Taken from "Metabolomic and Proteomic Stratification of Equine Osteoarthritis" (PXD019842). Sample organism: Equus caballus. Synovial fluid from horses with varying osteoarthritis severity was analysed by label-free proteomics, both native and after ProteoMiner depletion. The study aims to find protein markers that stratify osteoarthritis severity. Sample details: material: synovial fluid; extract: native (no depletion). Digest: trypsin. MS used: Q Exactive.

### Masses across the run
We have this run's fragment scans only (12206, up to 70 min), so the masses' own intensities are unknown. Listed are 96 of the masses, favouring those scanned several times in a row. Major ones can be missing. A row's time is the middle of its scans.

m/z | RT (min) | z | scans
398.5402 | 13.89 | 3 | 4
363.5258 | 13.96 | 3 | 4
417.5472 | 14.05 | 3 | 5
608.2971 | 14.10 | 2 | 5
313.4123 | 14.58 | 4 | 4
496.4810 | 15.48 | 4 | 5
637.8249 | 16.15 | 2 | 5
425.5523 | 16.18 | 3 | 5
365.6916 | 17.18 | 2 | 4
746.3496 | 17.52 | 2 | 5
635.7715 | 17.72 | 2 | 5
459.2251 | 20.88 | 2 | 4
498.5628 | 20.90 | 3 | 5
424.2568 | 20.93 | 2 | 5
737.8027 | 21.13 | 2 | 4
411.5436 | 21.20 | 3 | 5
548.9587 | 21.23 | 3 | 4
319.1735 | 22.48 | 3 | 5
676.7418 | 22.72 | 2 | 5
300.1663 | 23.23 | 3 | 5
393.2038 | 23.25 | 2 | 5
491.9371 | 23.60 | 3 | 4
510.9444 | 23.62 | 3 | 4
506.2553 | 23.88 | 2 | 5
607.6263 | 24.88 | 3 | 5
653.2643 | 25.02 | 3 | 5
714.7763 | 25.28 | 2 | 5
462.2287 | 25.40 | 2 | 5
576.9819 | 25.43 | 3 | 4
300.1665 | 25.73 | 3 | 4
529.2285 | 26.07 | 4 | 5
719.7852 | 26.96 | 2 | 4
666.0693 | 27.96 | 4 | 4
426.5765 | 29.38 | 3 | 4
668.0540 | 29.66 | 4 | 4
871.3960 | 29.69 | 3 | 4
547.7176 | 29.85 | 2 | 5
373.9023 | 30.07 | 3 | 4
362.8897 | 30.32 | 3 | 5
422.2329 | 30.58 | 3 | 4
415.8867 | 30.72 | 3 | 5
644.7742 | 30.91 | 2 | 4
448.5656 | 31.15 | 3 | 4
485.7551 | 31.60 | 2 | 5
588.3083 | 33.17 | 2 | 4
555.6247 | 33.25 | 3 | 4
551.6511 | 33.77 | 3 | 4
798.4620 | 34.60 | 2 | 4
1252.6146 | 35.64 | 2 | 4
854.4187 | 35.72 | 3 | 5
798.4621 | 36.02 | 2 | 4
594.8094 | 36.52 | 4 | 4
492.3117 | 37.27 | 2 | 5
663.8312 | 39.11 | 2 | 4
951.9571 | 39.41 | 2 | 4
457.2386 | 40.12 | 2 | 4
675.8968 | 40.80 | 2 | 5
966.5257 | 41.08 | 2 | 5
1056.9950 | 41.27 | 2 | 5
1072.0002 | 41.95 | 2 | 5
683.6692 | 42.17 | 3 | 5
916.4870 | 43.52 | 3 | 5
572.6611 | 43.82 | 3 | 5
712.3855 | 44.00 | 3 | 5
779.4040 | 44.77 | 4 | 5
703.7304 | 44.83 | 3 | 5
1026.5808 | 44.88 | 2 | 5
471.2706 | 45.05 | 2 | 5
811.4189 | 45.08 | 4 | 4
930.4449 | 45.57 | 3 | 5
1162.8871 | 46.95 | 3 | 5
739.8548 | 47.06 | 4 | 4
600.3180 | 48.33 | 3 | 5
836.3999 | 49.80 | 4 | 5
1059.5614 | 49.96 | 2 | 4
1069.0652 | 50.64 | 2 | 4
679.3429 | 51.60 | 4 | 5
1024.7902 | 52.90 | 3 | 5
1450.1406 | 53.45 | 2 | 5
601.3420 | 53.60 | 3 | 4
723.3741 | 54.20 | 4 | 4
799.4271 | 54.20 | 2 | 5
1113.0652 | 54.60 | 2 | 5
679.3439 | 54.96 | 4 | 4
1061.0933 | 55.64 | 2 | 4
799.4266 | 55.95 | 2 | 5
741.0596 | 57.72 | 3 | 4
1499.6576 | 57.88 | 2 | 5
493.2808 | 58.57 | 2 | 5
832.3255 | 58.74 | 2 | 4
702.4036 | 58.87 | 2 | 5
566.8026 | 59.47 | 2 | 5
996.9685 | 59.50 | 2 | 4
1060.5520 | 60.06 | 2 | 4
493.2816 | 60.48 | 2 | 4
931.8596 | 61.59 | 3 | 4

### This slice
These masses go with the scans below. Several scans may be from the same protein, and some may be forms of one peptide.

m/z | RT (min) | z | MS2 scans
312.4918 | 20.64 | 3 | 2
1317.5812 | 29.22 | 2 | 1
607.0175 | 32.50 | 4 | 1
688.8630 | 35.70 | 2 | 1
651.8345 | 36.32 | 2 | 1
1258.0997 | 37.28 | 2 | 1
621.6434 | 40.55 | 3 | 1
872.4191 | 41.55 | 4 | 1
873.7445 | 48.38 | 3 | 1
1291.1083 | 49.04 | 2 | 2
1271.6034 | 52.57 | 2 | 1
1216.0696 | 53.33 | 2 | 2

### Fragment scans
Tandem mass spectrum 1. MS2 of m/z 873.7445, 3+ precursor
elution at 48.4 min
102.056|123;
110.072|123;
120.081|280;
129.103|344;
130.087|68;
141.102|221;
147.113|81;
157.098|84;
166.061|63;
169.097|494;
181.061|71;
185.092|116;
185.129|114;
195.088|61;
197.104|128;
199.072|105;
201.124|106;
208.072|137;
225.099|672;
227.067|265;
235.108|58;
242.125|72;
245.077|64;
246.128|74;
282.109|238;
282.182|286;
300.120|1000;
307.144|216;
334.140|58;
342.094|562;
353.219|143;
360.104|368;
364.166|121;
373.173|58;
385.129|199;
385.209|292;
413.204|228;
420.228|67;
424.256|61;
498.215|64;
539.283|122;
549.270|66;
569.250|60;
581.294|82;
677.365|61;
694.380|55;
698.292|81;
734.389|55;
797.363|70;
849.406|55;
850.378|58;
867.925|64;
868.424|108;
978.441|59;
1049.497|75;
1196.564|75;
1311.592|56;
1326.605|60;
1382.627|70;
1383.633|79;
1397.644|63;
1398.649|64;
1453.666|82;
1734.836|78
Best candidate: EDDLPSDLPALAADFAEDK[+57.0215]EIC[+57.0215]K
How sure: toss-up
Other contenders: EDDLPSDLPALAADFAED[+57.0215]KEIC[+57.0215]K [long shot]
Positional isomers that this scan does not fully resolve.
Peak identities (top candidate): 102.056: a1, 120.081: Imm-F, 129.103: y1-H2O, 130.087: y1-NH3, 147.113: y1, 227.067: b2-H2O, 245.077: b2, 282.109: PSD-H2O internal, 282.182: LPA internal, 300.120: PSD internal, 307.144: y2, 334.140: ADF internal, 342.094: b3-H2O, 353.219: PALA internal, 360.104: b3, 413.204: DLPS internal, 420.228: y3, 424.256: PALAA internal, 539.283: PALAAD internal, 549.270: y4, 581.294: PSDLPA internal, 734.389: y5, 867.925: y15++, 868.424: y15++ M+1, 1049.497: y8, 1196.564: y9, 1311.592: y10, 1382.627: y11, 1383.633: y11 M+1, 1453.666: y12, 1734.836: y15

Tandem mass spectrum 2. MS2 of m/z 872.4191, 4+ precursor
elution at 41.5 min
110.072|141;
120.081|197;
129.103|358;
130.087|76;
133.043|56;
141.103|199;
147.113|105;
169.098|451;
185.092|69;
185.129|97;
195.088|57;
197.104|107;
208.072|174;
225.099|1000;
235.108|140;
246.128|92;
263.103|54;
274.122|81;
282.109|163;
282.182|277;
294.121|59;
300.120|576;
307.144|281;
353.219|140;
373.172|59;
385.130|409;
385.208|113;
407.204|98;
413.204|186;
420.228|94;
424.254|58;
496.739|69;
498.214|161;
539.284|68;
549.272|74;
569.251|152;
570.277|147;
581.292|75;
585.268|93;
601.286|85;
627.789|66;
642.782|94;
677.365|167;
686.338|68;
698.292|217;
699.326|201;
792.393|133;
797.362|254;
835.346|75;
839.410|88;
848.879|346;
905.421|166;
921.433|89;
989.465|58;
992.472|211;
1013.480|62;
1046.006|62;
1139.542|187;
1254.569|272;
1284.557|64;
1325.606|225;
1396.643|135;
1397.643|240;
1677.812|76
Best candidate: SHC[+57.0215]IAEVKEDDLPSDLPALAADFAEDKEIC[+57.0215]K
How sure: near certain
Other contenders: -
Peak identities: 110.072: Imm-H, 120.081: Imm-F, 129.103: y1-H2O, 130.087: y1-NH3, 133.043: Imm-C(cam), 141.103: PA-CO internal, 147.113: y1, 169.098: PA internal, 185.092: PS internal, 185.129: IA internal, 197.104: a2, 225.099: b2, 235.108: DF-CO internal, 246.128: C[+57.0215]I-CO internal, 263.103: DF internal, 274.122: C[+57.0215]I internal, 282.109: PSD-H2O internal, 282.182: LPA internal, 300.120: PSD internal, 307.144: y2, 353.219: PALA internal, 373.172: KED internal, 385.130: b3, 413.204: DLPS internal, 420.228: y3, 424.254: PALAA internal, 496.739: y8++, 498.214: b4, 539.284: PALAAD internal, 549.272: y4, 569.251: b5, 570.277: y9++, 581.292: PSDLPA internal, 585.268: b10++, 627.789: y10++, 642.782: b11++, 677.365: y5, 698.292: b6, 699.326: b12++, 792.393: y6, 797.362: b7, 839.410: y15++, 848.879: b15++, 905.421: b16++, 921.433: y7, 989.465: b18++, 992.472: y8, 1046.006: b19++, 1139.542: y9, 1254.569: y10, 1284.557: b11, 1325.606: y11, 1396.643: y12, 1397.643: b12, 1677.812: y15

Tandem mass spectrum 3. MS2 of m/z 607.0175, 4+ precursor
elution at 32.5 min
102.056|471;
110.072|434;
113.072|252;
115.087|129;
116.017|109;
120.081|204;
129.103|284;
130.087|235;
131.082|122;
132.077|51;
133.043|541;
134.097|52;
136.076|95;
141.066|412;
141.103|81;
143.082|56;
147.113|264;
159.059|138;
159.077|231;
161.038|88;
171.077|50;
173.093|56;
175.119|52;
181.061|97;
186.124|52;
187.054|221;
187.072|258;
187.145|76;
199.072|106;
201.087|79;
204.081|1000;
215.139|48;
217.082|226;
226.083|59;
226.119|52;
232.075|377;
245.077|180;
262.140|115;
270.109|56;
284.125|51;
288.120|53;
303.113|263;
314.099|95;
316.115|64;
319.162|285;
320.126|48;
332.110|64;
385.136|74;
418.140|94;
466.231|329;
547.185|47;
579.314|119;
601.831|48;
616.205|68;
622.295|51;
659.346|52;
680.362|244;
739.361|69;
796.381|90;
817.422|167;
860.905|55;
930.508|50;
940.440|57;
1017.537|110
Best candidate: C[+57.0215]AADESAENC[+57.0215]DK[+57.0215]SLHTLFGDK
How sure: very likely
Other contenders: C[+57.0215]AADESAENC[+57.0215]D[+57.0215]KSLHTLFGDK [long shot]
Positional isomers that this scan does not fully resolve.
Peak identities (top candidate): 102.056: Imm-E, 110.072: Imm-H, 115.087: AA-CO internal, 120.081: Imm-F, 129.103: y1-H2O, 130.087: y1-NH3, 131.082: SA-CO internal, 133.043: a1, 141.066: SA-H2O internal, 143.082: AA internal, 147.113: y1, 159.077: SA internal, 173.093: AE-CO internal, 187.072: AD internal, 187.145: TL-CO internal, 199.072: ES-H2O internal, 201.087: AE internal, 204.081: a2, 215.139: TL internal, 217.082: ES internal, 232.075: b2, 245.077: DE internal, 262.140: y2, 270.109: ESA-H2O internal, 288.120: ESA internal, 303.113: b3, 314.099: DES-H2O internal, 316.115: ADE internal, 319.162: y3, 320.126: FGD internal, 332.110: DES internal, 418.140: b4, 466.231: y4, 547.185: b5, 579.314: y5, 601.831: y10++, 616.205: b6-H2O, 659.346: y11++, 680.362: y6, 739.361: y12++, 796.381: y13++, 817.422: y7, 860.905: y14++, 930.508: y8, 1017.537: y9

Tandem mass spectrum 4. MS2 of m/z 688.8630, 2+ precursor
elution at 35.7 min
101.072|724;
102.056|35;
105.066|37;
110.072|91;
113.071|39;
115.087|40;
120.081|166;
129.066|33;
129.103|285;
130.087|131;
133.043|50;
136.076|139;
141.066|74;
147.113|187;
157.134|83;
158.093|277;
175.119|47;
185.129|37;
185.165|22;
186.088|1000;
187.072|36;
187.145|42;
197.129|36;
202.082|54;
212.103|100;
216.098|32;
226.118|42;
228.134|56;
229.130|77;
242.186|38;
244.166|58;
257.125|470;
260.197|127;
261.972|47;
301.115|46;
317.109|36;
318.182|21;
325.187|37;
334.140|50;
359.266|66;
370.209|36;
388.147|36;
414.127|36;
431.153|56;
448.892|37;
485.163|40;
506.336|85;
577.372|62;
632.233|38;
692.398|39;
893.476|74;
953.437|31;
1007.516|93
Best candidate: [+57.0215]-AGALNSNDAFVLK
How sure: very likely
Other contenders: -
Peak identities: 101.072: a1, 120.081: Imm-F, 129.066: b1, 129.103: y1-H2O, 130.087: y1-NH3, 147.113: y1, 157.134: AL-CO internal, 158.093: a2, 185.129: AL internal, 186.088: b2, 187.072: DA internal, 202.082: NS internal, 228.134: LN internal, 229.130: a3, 242.186: y2-H2O, 257.125: b3, 260.197: y2, 301.115: NDA internal, 317.109: SND internal, 318.182: AFV internal, 334.140: DAF internal, 359.266: y3, 370.209: b4, 388.147: SNDA internal, 431.153: NSND internal, 506.336: y4, 577.372: y5, 692.398: y6, 893.476: y8, 1007.516: y9

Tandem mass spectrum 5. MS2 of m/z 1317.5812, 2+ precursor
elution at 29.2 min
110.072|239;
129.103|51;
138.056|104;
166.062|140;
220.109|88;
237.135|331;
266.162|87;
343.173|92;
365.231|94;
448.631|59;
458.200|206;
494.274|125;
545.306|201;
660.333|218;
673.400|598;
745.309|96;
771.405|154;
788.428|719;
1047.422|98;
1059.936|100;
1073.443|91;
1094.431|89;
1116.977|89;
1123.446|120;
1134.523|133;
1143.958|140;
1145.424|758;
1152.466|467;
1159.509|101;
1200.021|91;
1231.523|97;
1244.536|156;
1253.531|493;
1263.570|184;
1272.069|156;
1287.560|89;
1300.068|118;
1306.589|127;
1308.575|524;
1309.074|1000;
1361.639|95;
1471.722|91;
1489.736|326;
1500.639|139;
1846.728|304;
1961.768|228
Best candidate: VHKEC[+57.0215]C[+57.0215]HGDLLEC[+57.0215]ADDRADLAK and a sodium ion in place of a proton (+21.982 Da), position not fixed by the fragments
How sure: toss-up
Other contenders: -
Peak identities: 110.072: Imm-H, 129.103: y1-H2O, 237.135: b2, 266.162: HK internal, 343.173: DRA internal, 365.231: b3, 458.200: ADDR internal, 494.274: b4, 673.400: y6, 771.405: y7-NH3, 788.428: y7, 1134.523: y10, 1143.958: b19-NH3++, 1145.424: b9, 1152.466: b19++, 1244.536: b21++, 1263.570: y11, 1308.575: precursor-H2O++, 1309.074: precursor-NH3++, 1471.722: y13-H2O, 1489.736: y13, 1500.639: b12, 1846.728: b15, 1961.768: b16

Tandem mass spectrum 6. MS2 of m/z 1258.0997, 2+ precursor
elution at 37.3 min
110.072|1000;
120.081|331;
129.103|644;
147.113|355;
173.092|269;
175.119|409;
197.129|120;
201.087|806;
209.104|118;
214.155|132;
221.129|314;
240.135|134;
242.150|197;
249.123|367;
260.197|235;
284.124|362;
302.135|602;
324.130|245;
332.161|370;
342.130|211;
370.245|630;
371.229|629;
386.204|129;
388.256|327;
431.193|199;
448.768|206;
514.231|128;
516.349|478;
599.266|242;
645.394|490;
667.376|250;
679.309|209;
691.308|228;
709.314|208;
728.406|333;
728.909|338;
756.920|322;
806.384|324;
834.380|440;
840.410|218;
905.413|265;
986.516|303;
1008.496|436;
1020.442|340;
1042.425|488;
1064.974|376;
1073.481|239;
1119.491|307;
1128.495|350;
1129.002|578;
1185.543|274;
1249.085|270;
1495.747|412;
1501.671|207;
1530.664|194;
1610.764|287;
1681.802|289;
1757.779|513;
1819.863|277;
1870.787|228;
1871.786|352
Best candidate: AETFTFHADIC[+57.0215]TLPEDEKQIK, carrying a sodium ion in place of a proton (+21.982 Da) at an undetermined site
How sure: very likely
Other contenders: -
Peak identities: 110.072: Imm-H, 120.081: Imm-F, 129.103: y1-H2O, 147.113: y1, 173.092: a2, 201.087: b2, 209.104: HA internal, 214.155: QI-CO internal, 221.129: TF-CO internal, 242.150: QI internal, 249.123: TF internal, 260.197: y2, 284.124: b3-H2O, 302.135: b3, 324.130: HAD internal, 370.245: y3-H2O, 371.229: y3-NH3, 386.204: EKQ internal, 388.256: y3, 431.193: b4-H2O, 516.349: y4, 645.394: y5, 679.309: b6-H2O, 806.384: a7, 834.380: b7, 905.413: b8, 1008.496: y8, 1020.442: b9, 1119.491: b19-H2O++, 1128.495: b19++, 1129.002: b19++ M+1, 1249.085: precursor-H2O++, 1495.747: y12, 1610.764: y13, 1681.802: y14, 1870.787: b16, 1871.786: b16 M+1

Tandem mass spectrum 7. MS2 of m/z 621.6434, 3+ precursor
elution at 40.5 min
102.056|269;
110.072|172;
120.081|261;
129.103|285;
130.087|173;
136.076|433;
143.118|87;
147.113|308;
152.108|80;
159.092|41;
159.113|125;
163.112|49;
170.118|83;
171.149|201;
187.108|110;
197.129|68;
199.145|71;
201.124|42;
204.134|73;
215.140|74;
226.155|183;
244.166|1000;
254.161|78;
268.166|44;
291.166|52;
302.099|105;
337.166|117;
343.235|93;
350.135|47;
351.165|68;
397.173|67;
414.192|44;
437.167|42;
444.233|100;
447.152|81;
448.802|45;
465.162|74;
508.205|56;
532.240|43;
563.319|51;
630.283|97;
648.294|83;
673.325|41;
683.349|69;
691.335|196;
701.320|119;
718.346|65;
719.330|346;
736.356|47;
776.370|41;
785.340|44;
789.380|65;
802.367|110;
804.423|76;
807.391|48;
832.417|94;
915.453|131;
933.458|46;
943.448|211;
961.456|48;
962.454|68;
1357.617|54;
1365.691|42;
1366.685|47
Best candidate: RPC[+57.0215]FSALE[-18.0106]LDEGYVPK
How sure: toss-up
Other contenders: RPC[+57.0215]FSALELD[-18.0106]EGYVPK [long shot]; RPC[+57.0215]FSALELDE[-18.0106]GYVPK [long shot]
Positional isomers that this scan does not fully resolve.
Peak identities (top candidate): 102.056: Imm-E, 120.081: Imm-F, 129.103: y1-H2O, 130.087: y1-NH3, 136.076: Imm-Y, 147.113: y1, 197.129: VP internal, 226.155: y2-H2O, 244.166: y2, 254.161: b2, 302.099: DEG internal, 343.235: y3, 350.135: EGY internal, 351.165: b6-H2O++, 414.192: b3, 465.162: DEGY internal, 563.319: y5, 630.283: b5-H2O, 648.294: b5, 691.335: a6, 701.320: b6-H2O, 719.330: b6, 789.380: y7-H2O, 804.423: a7, 807.391: y7, 832.417: b7, 915.453: a8, 943.448: b8, 1357.617: b12

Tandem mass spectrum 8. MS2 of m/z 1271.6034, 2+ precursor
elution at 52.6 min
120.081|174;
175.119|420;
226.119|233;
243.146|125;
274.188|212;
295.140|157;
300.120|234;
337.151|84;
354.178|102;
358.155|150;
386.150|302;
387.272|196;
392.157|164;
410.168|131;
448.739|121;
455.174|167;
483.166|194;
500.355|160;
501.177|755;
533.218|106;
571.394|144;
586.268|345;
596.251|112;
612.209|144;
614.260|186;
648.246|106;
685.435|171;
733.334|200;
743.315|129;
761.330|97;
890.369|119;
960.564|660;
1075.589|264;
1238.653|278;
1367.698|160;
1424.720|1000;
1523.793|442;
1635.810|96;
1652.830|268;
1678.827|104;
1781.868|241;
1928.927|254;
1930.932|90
Best candidate: unassigned

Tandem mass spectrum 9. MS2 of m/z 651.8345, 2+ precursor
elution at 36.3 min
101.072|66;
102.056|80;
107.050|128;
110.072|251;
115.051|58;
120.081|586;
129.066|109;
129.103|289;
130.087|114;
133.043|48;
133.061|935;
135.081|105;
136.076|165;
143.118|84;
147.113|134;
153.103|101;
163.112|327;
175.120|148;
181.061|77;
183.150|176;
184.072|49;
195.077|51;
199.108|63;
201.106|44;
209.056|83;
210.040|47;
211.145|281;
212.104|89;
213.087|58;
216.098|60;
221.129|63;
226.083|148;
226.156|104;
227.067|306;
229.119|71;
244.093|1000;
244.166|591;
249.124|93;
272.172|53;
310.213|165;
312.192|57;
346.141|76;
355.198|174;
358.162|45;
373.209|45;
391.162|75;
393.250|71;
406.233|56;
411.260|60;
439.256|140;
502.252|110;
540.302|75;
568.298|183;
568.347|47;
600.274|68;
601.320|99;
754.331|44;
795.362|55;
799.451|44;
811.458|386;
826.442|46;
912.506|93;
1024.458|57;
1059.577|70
Best candidate: DQFTPLVEEPK
How sure: near certain
Other contenders: -
Peak identities: 101.072: Imm-Q, 102.056: Imm-E, 120.081: Imm-F, 129.103: y1-H2O, 130.087: y1-NH3, 147.113: y1, 183.150: PL-CO internal, 199.108: TP internal, 211.145: PL internal, 216.098: a2, 221.129: FT-CO internal, 226.083: b2-H2O, 226.156: y2-H2O, 227.067: b2-NH3, 229.119: VE internal, 244.093: b2, 244.166: y2, 249.124: FT internal, 310.213: PLV internal, 312.192: TPL internal, 355.198: y3-H2O, 358.162: VEE internal, 373.209: y3, 391.162: b3, 406.233: y7++, 411.260: TPLV internal, 439.256: PLVE internal, 502.252: y4, 568.298: PLVEE internal, 601.320: y5, 811.458: y7, 912.506: y8, 1059.577: y9

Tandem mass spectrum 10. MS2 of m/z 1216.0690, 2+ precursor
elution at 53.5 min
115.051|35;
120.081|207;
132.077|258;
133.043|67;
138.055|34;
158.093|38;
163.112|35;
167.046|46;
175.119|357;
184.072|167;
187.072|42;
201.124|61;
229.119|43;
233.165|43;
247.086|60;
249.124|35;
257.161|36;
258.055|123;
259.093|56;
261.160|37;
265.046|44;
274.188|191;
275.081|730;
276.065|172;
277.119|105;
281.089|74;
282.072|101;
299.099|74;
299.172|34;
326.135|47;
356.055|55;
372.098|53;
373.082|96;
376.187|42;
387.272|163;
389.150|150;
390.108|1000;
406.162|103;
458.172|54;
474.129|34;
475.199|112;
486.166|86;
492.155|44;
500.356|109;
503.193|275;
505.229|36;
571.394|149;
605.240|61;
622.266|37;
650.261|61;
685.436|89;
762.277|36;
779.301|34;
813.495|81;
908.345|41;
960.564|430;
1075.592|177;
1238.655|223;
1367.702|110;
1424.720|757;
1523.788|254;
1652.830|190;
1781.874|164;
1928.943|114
Best candidate: NC[+57.0215]DLFEEVGEYDFQNALIVR
How sure: near certain
Other contenders: -
Peak identities: 120.081: Imm-F, 133.043: Imm-C(cam), 158.093: y1-NH3, 175.119: y1, 187.072: GE internal, 201.124: DL-CO internal, 229.119: DL internal, 233.165: LF-CO internal, 247.086: a2, 249.124: FE-CO internal, 257.161: y2-NH3, 258.055: b2-NH3, 259.093: EE internal, 261.160: LF internal, 274.188: y2, 275.081: b2, 276.065: C[+57.0215]D internal, 277.119: FE internal, 299.172: NAL internal, 372.098: b3-H2O, 373.082: b3-NH3, 376.187: DLF internal, 387.272: y3, 389.150: C[+57.0215]DL internal, 390.108: b3, 406.162: FEE internal, 475.199: a4, 486.166: b4-NH3, 500.356: y4, 503.193: b4, 505.229: DLFE internal, 571.394: y5, 622.266: a5, 650.261: b5, 685.436: y6, 762.277: b6-NH3, 779.301: b6, 813.495: y7, 908.345: b7, 960.564: y8, 1075.592: y9, 1238.655: y10, 1367.702: y11, 1424.720: y12, 1523.788: y13, 1652.830: y14, 1781.874: y15, 1928.943: y16

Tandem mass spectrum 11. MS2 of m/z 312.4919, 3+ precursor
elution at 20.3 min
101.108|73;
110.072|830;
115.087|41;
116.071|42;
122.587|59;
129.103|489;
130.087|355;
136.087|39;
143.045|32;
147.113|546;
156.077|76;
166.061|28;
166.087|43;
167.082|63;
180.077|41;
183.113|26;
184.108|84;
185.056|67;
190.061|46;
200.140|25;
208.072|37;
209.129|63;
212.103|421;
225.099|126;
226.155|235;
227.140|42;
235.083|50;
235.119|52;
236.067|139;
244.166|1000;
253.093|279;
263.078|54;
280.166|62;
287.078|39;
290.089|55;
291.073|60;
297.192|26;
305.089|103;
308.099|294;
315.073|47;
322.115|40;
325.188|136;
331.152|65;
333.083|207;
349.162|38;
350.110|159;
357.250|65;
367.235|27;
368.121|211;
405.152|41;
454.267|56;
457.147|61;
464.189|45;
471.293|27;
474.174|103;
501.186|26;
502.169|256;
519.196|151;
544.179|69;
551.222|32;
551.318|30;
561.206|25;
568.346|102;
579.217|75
Best candidate: DDHPNLPK
How sure: very likely
Other contenders: -
Peak identities: 101.108: Imm-K, 110.072: Imm-H, 122.587: y2++, 129.103: y1-H2O, 130.087: y1-NH3, 147.113: y1, 184.108: PN-CO internal, 212.103: PN internal, 225.099: DH-CO internal, 226.155: y2-H2O, 227.140: y2-NH3, 235.119: HP internal, 244.166: y2, 253.093: DH internal, 325.188: PNL internal, 349.162: HPN internal, 350.110: b3-H2O, 357.250: y3, 368.121: b3, 454.267: y4-NH3, 464.189: DHPN internal, 471.293: y4, 551.222: a5, 551.318: y5-NH3, 561.206: b5-H2O, 568.346: y5, 579.217: b5

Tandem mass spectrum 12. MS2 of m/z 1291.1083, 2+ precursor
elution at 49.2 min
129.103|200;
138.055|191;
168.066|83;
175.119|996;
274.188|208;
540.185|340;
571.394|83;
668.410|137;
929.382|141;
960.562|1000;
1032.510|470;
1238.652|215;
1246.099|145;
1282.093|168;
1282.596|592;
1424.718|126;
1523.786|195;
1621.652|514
Best candidate: KNC[+57.0215]DLFEEVGEYDFQNALIVR and a sodium ion in place of a proton (+21.982 Da), position not fixed by the fragments
How sure: toss-up
Other contenders: -
Peak identities: 175.119: y1, 274.188: y2, 540.185: b4, 571.394: y5, 668.410: y6-NH3, 929.382: b7, 960.562: y8, 1238.652: y10, 1282.093: precursor-H2O++, 1282.596: precursor-NH3++, 1424.718: y12, 1523.786: y13, 1621.652: b13

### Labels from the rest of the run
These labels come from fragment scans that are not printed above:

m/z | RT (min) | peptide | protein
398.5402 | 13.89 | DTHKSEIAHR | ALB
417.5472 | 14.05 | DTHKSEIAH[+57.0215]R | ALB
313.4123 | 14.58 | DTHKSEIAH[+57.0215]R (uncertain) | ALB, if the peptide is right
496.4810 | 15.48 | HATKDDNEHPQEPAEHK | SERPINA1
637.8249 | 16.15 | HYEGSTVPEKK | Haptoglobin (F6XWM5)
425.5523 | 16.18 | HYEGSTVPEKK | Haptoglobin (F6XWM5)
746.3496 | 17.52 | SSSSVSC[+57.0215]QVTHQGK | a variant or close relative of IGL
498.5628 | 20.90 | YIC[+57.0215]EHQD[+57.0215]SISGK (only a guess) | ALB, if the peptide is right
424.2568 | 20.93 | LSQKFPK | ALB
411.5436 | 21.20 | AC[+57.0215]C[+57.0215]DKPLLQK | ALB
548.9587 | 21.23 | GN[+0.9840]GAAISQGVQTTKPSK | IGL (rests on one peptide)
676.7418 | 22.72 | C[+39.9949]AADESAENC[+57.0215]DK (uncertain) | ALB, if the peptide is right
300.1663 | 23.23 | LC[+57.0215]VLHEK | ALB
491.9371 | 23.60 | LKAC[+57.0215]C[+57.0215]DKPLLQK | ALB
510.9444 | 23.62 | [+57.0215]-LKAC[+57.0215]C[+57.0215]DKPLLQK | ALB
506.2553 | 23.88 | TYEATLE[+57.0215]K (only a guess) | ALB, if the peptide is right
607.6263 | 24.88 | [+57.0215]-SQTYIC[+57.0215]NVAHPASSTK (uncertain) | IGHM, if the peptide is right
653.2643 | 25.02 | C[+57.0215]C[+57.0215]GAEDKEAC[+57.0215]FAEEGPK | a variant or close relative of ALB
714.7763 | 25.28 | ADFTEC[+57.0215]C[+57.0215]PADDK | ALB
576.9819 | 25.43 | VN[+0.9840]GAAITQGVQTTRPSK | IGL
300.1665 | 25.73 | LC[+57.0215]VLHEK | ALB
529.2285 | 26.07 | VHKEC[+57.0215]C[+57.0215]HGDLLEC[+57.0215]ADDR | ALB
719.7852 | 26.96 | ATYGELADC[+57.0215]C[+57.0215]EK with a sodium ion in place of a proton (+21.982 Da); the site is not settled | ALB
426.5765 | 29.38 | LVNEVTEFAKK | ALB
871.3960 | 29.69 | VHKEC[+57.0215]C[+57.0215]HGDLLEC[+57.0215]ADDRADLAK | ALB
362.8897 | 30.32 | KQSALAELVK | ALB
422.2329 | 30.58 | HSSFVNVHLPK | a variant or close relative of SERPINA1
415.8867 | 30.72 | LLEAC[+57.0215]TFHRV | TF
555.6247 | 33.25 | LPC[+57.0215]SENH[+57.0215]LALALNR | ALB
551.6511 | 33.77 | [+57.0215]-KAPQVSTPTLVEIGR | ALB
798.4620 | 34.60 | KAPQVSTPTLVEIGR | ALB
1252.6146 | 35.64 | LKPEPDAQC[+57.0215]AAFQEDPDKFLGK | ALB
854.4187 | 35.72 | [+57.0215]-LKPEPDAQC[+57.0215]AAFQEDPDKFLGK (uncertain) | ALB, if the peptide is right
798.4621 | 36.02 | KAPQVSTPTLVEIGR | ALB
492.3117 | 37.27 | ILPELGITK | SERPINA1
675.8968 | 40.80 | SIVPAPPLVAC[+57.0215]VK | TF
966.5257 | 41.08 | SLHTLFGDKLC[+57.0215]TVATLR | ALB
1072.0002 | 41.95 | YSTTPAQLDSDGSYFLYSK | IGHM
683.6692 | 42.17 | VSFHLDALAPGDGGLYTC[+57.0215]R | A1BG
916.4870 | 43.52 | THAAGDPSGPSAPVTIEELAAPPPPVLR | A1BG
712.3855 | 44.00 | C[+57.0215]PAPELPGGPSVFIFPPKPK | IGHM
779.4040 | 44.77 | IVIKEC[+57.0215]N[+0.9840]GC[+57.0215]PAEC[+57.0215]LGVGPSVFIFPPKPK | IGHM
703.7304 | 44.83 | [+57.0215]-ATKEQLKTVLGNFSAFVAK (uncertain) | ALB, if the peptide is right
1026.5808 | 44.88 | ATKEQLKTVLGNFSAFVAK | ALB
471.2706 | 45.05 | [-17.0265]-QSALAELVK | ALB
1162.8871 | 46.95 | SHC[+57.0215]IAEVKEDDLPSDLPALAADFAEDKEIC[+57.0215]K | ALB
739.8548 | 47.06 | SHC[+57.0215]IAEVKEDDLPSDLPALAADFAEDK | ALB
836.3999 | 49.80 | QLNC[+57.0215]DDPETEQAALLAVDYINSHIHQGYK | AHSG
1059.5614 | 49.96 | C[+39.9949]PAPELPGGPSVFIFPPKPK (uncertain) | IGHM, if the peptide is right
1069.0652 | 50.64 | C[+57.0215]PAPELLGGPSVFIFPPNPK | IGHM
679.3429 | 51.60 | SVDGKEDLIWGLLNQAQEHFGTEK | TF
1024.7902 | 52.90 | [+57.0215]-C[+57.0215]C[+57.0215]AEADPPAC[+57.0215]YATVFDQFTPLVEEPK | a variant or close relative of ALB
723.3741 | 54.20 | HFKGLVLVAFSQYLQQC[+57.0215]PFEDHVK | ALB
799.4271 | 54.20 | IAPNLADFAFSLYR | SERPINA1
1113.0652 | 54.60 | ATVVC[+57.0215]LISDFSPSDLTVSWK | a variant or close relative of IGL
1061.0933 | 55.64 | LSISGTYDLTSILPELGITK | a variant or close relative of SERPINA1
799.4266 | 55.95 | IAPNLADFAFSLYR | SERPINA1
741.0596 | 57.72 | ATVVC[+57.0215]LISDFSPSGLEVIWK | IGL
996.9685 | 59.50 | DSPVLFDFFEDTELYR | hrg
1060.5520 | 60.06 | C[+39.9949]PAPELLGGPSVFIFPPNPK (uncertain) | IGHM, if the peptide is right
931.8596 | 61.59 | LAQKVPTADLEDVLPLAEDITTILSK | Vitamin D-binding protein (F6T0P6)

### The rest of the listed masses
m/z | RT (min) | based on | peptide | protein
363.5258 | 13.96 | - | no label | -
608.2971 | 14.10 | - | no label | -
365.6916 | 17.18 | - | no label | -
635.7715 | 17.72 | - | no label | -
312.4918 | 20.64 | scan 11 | DDHPNLPK | ALB
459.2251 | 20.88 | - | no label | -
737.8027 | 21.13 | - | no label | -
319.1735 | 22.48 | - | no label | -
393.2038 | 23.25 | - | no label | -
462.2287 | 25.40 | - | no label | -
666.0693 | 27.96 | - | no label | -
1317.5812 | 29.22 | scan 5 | VHKEC[+57.0215]C[+57.0215]HGDLLEC[+57.0215]ADDRADLAK plus a sodium ion in place of a proton (+21.982 Da), site not determined (only a guess) | ALB, if the peptide is right
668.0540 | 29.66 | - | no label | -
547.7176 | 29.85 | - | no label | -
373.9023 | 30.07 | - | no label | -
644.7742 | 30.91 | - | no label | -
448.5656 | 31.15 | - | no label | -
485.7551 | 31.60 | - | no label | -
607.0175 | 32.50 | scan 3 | C[+57.0215]AADESAENC[+57.0215]DK[+57.0215]SLHTLFGDK (site uncertain) | ALB
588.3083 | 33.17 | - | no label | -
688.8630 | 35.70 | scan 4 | [+57.0215]-AGALNSNDAFVLK | GSN
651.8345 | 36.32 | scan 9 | DQFTPLVEEPK | ALB
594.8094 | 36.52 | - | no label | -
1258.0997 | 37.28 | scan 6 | AETFTFHADIC[+57.0215]TLPEDEKQIK + a sodium ion in place of a proton (+21.982 Da) (site open) | ALB
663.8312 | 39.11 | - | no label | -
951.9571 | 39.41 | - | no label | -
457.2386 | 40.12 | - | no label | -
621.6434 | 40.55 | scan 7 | RPC[+57.0215]FSALE[-18.0106]LDEGYVPK (site uncertain) | ALB
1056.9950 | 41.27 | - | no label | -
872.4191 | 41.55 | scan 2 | SHC[+57.0215]IAEVKEDDLPSDLPALAADFAEDKEIC[+57.0215]K | ALB
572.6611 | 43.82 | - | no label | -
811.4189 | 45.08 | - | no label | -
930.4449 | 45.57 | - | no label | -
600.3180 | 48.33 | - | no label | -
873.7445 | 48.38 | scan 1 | EDDLPSDLPALAADFAEDK[+57.0215]EIC[+57.0215]K (only a guess) | ALB, if the peptide is right
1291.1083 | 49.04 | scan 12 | KNC[+57.0215]DLFEEVGEYDFQNALIVR + a sodium ion in place of a proton (+21.982 Da) (site open) (only a guess) | ALB, if the peptide is right
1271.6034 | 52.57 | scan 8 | no label | -
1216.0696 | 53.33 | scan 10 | NC[+57.0215]DLFEEVGEYDFQNALIVR | ALB
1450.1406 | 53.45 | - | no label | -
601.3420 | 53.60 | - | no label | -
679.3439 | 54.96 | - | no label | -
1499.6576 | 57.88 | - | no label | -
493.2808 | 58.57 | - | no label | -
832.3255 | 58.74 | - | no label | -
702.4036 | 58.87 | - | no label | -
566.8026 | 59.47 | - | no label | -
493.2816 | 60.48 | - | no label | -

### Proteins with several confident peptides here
- Scans 2, 3, 6, 7, 9, 10 and 11: 7 peptides of Albumin (ALB, P35747). These scans cover residues 77-97, 131-138, 310-340, 398-408, 414-433, 508-523 and 527-547 of its 607 residues. Scans 1, 5 and 12 may belong here too.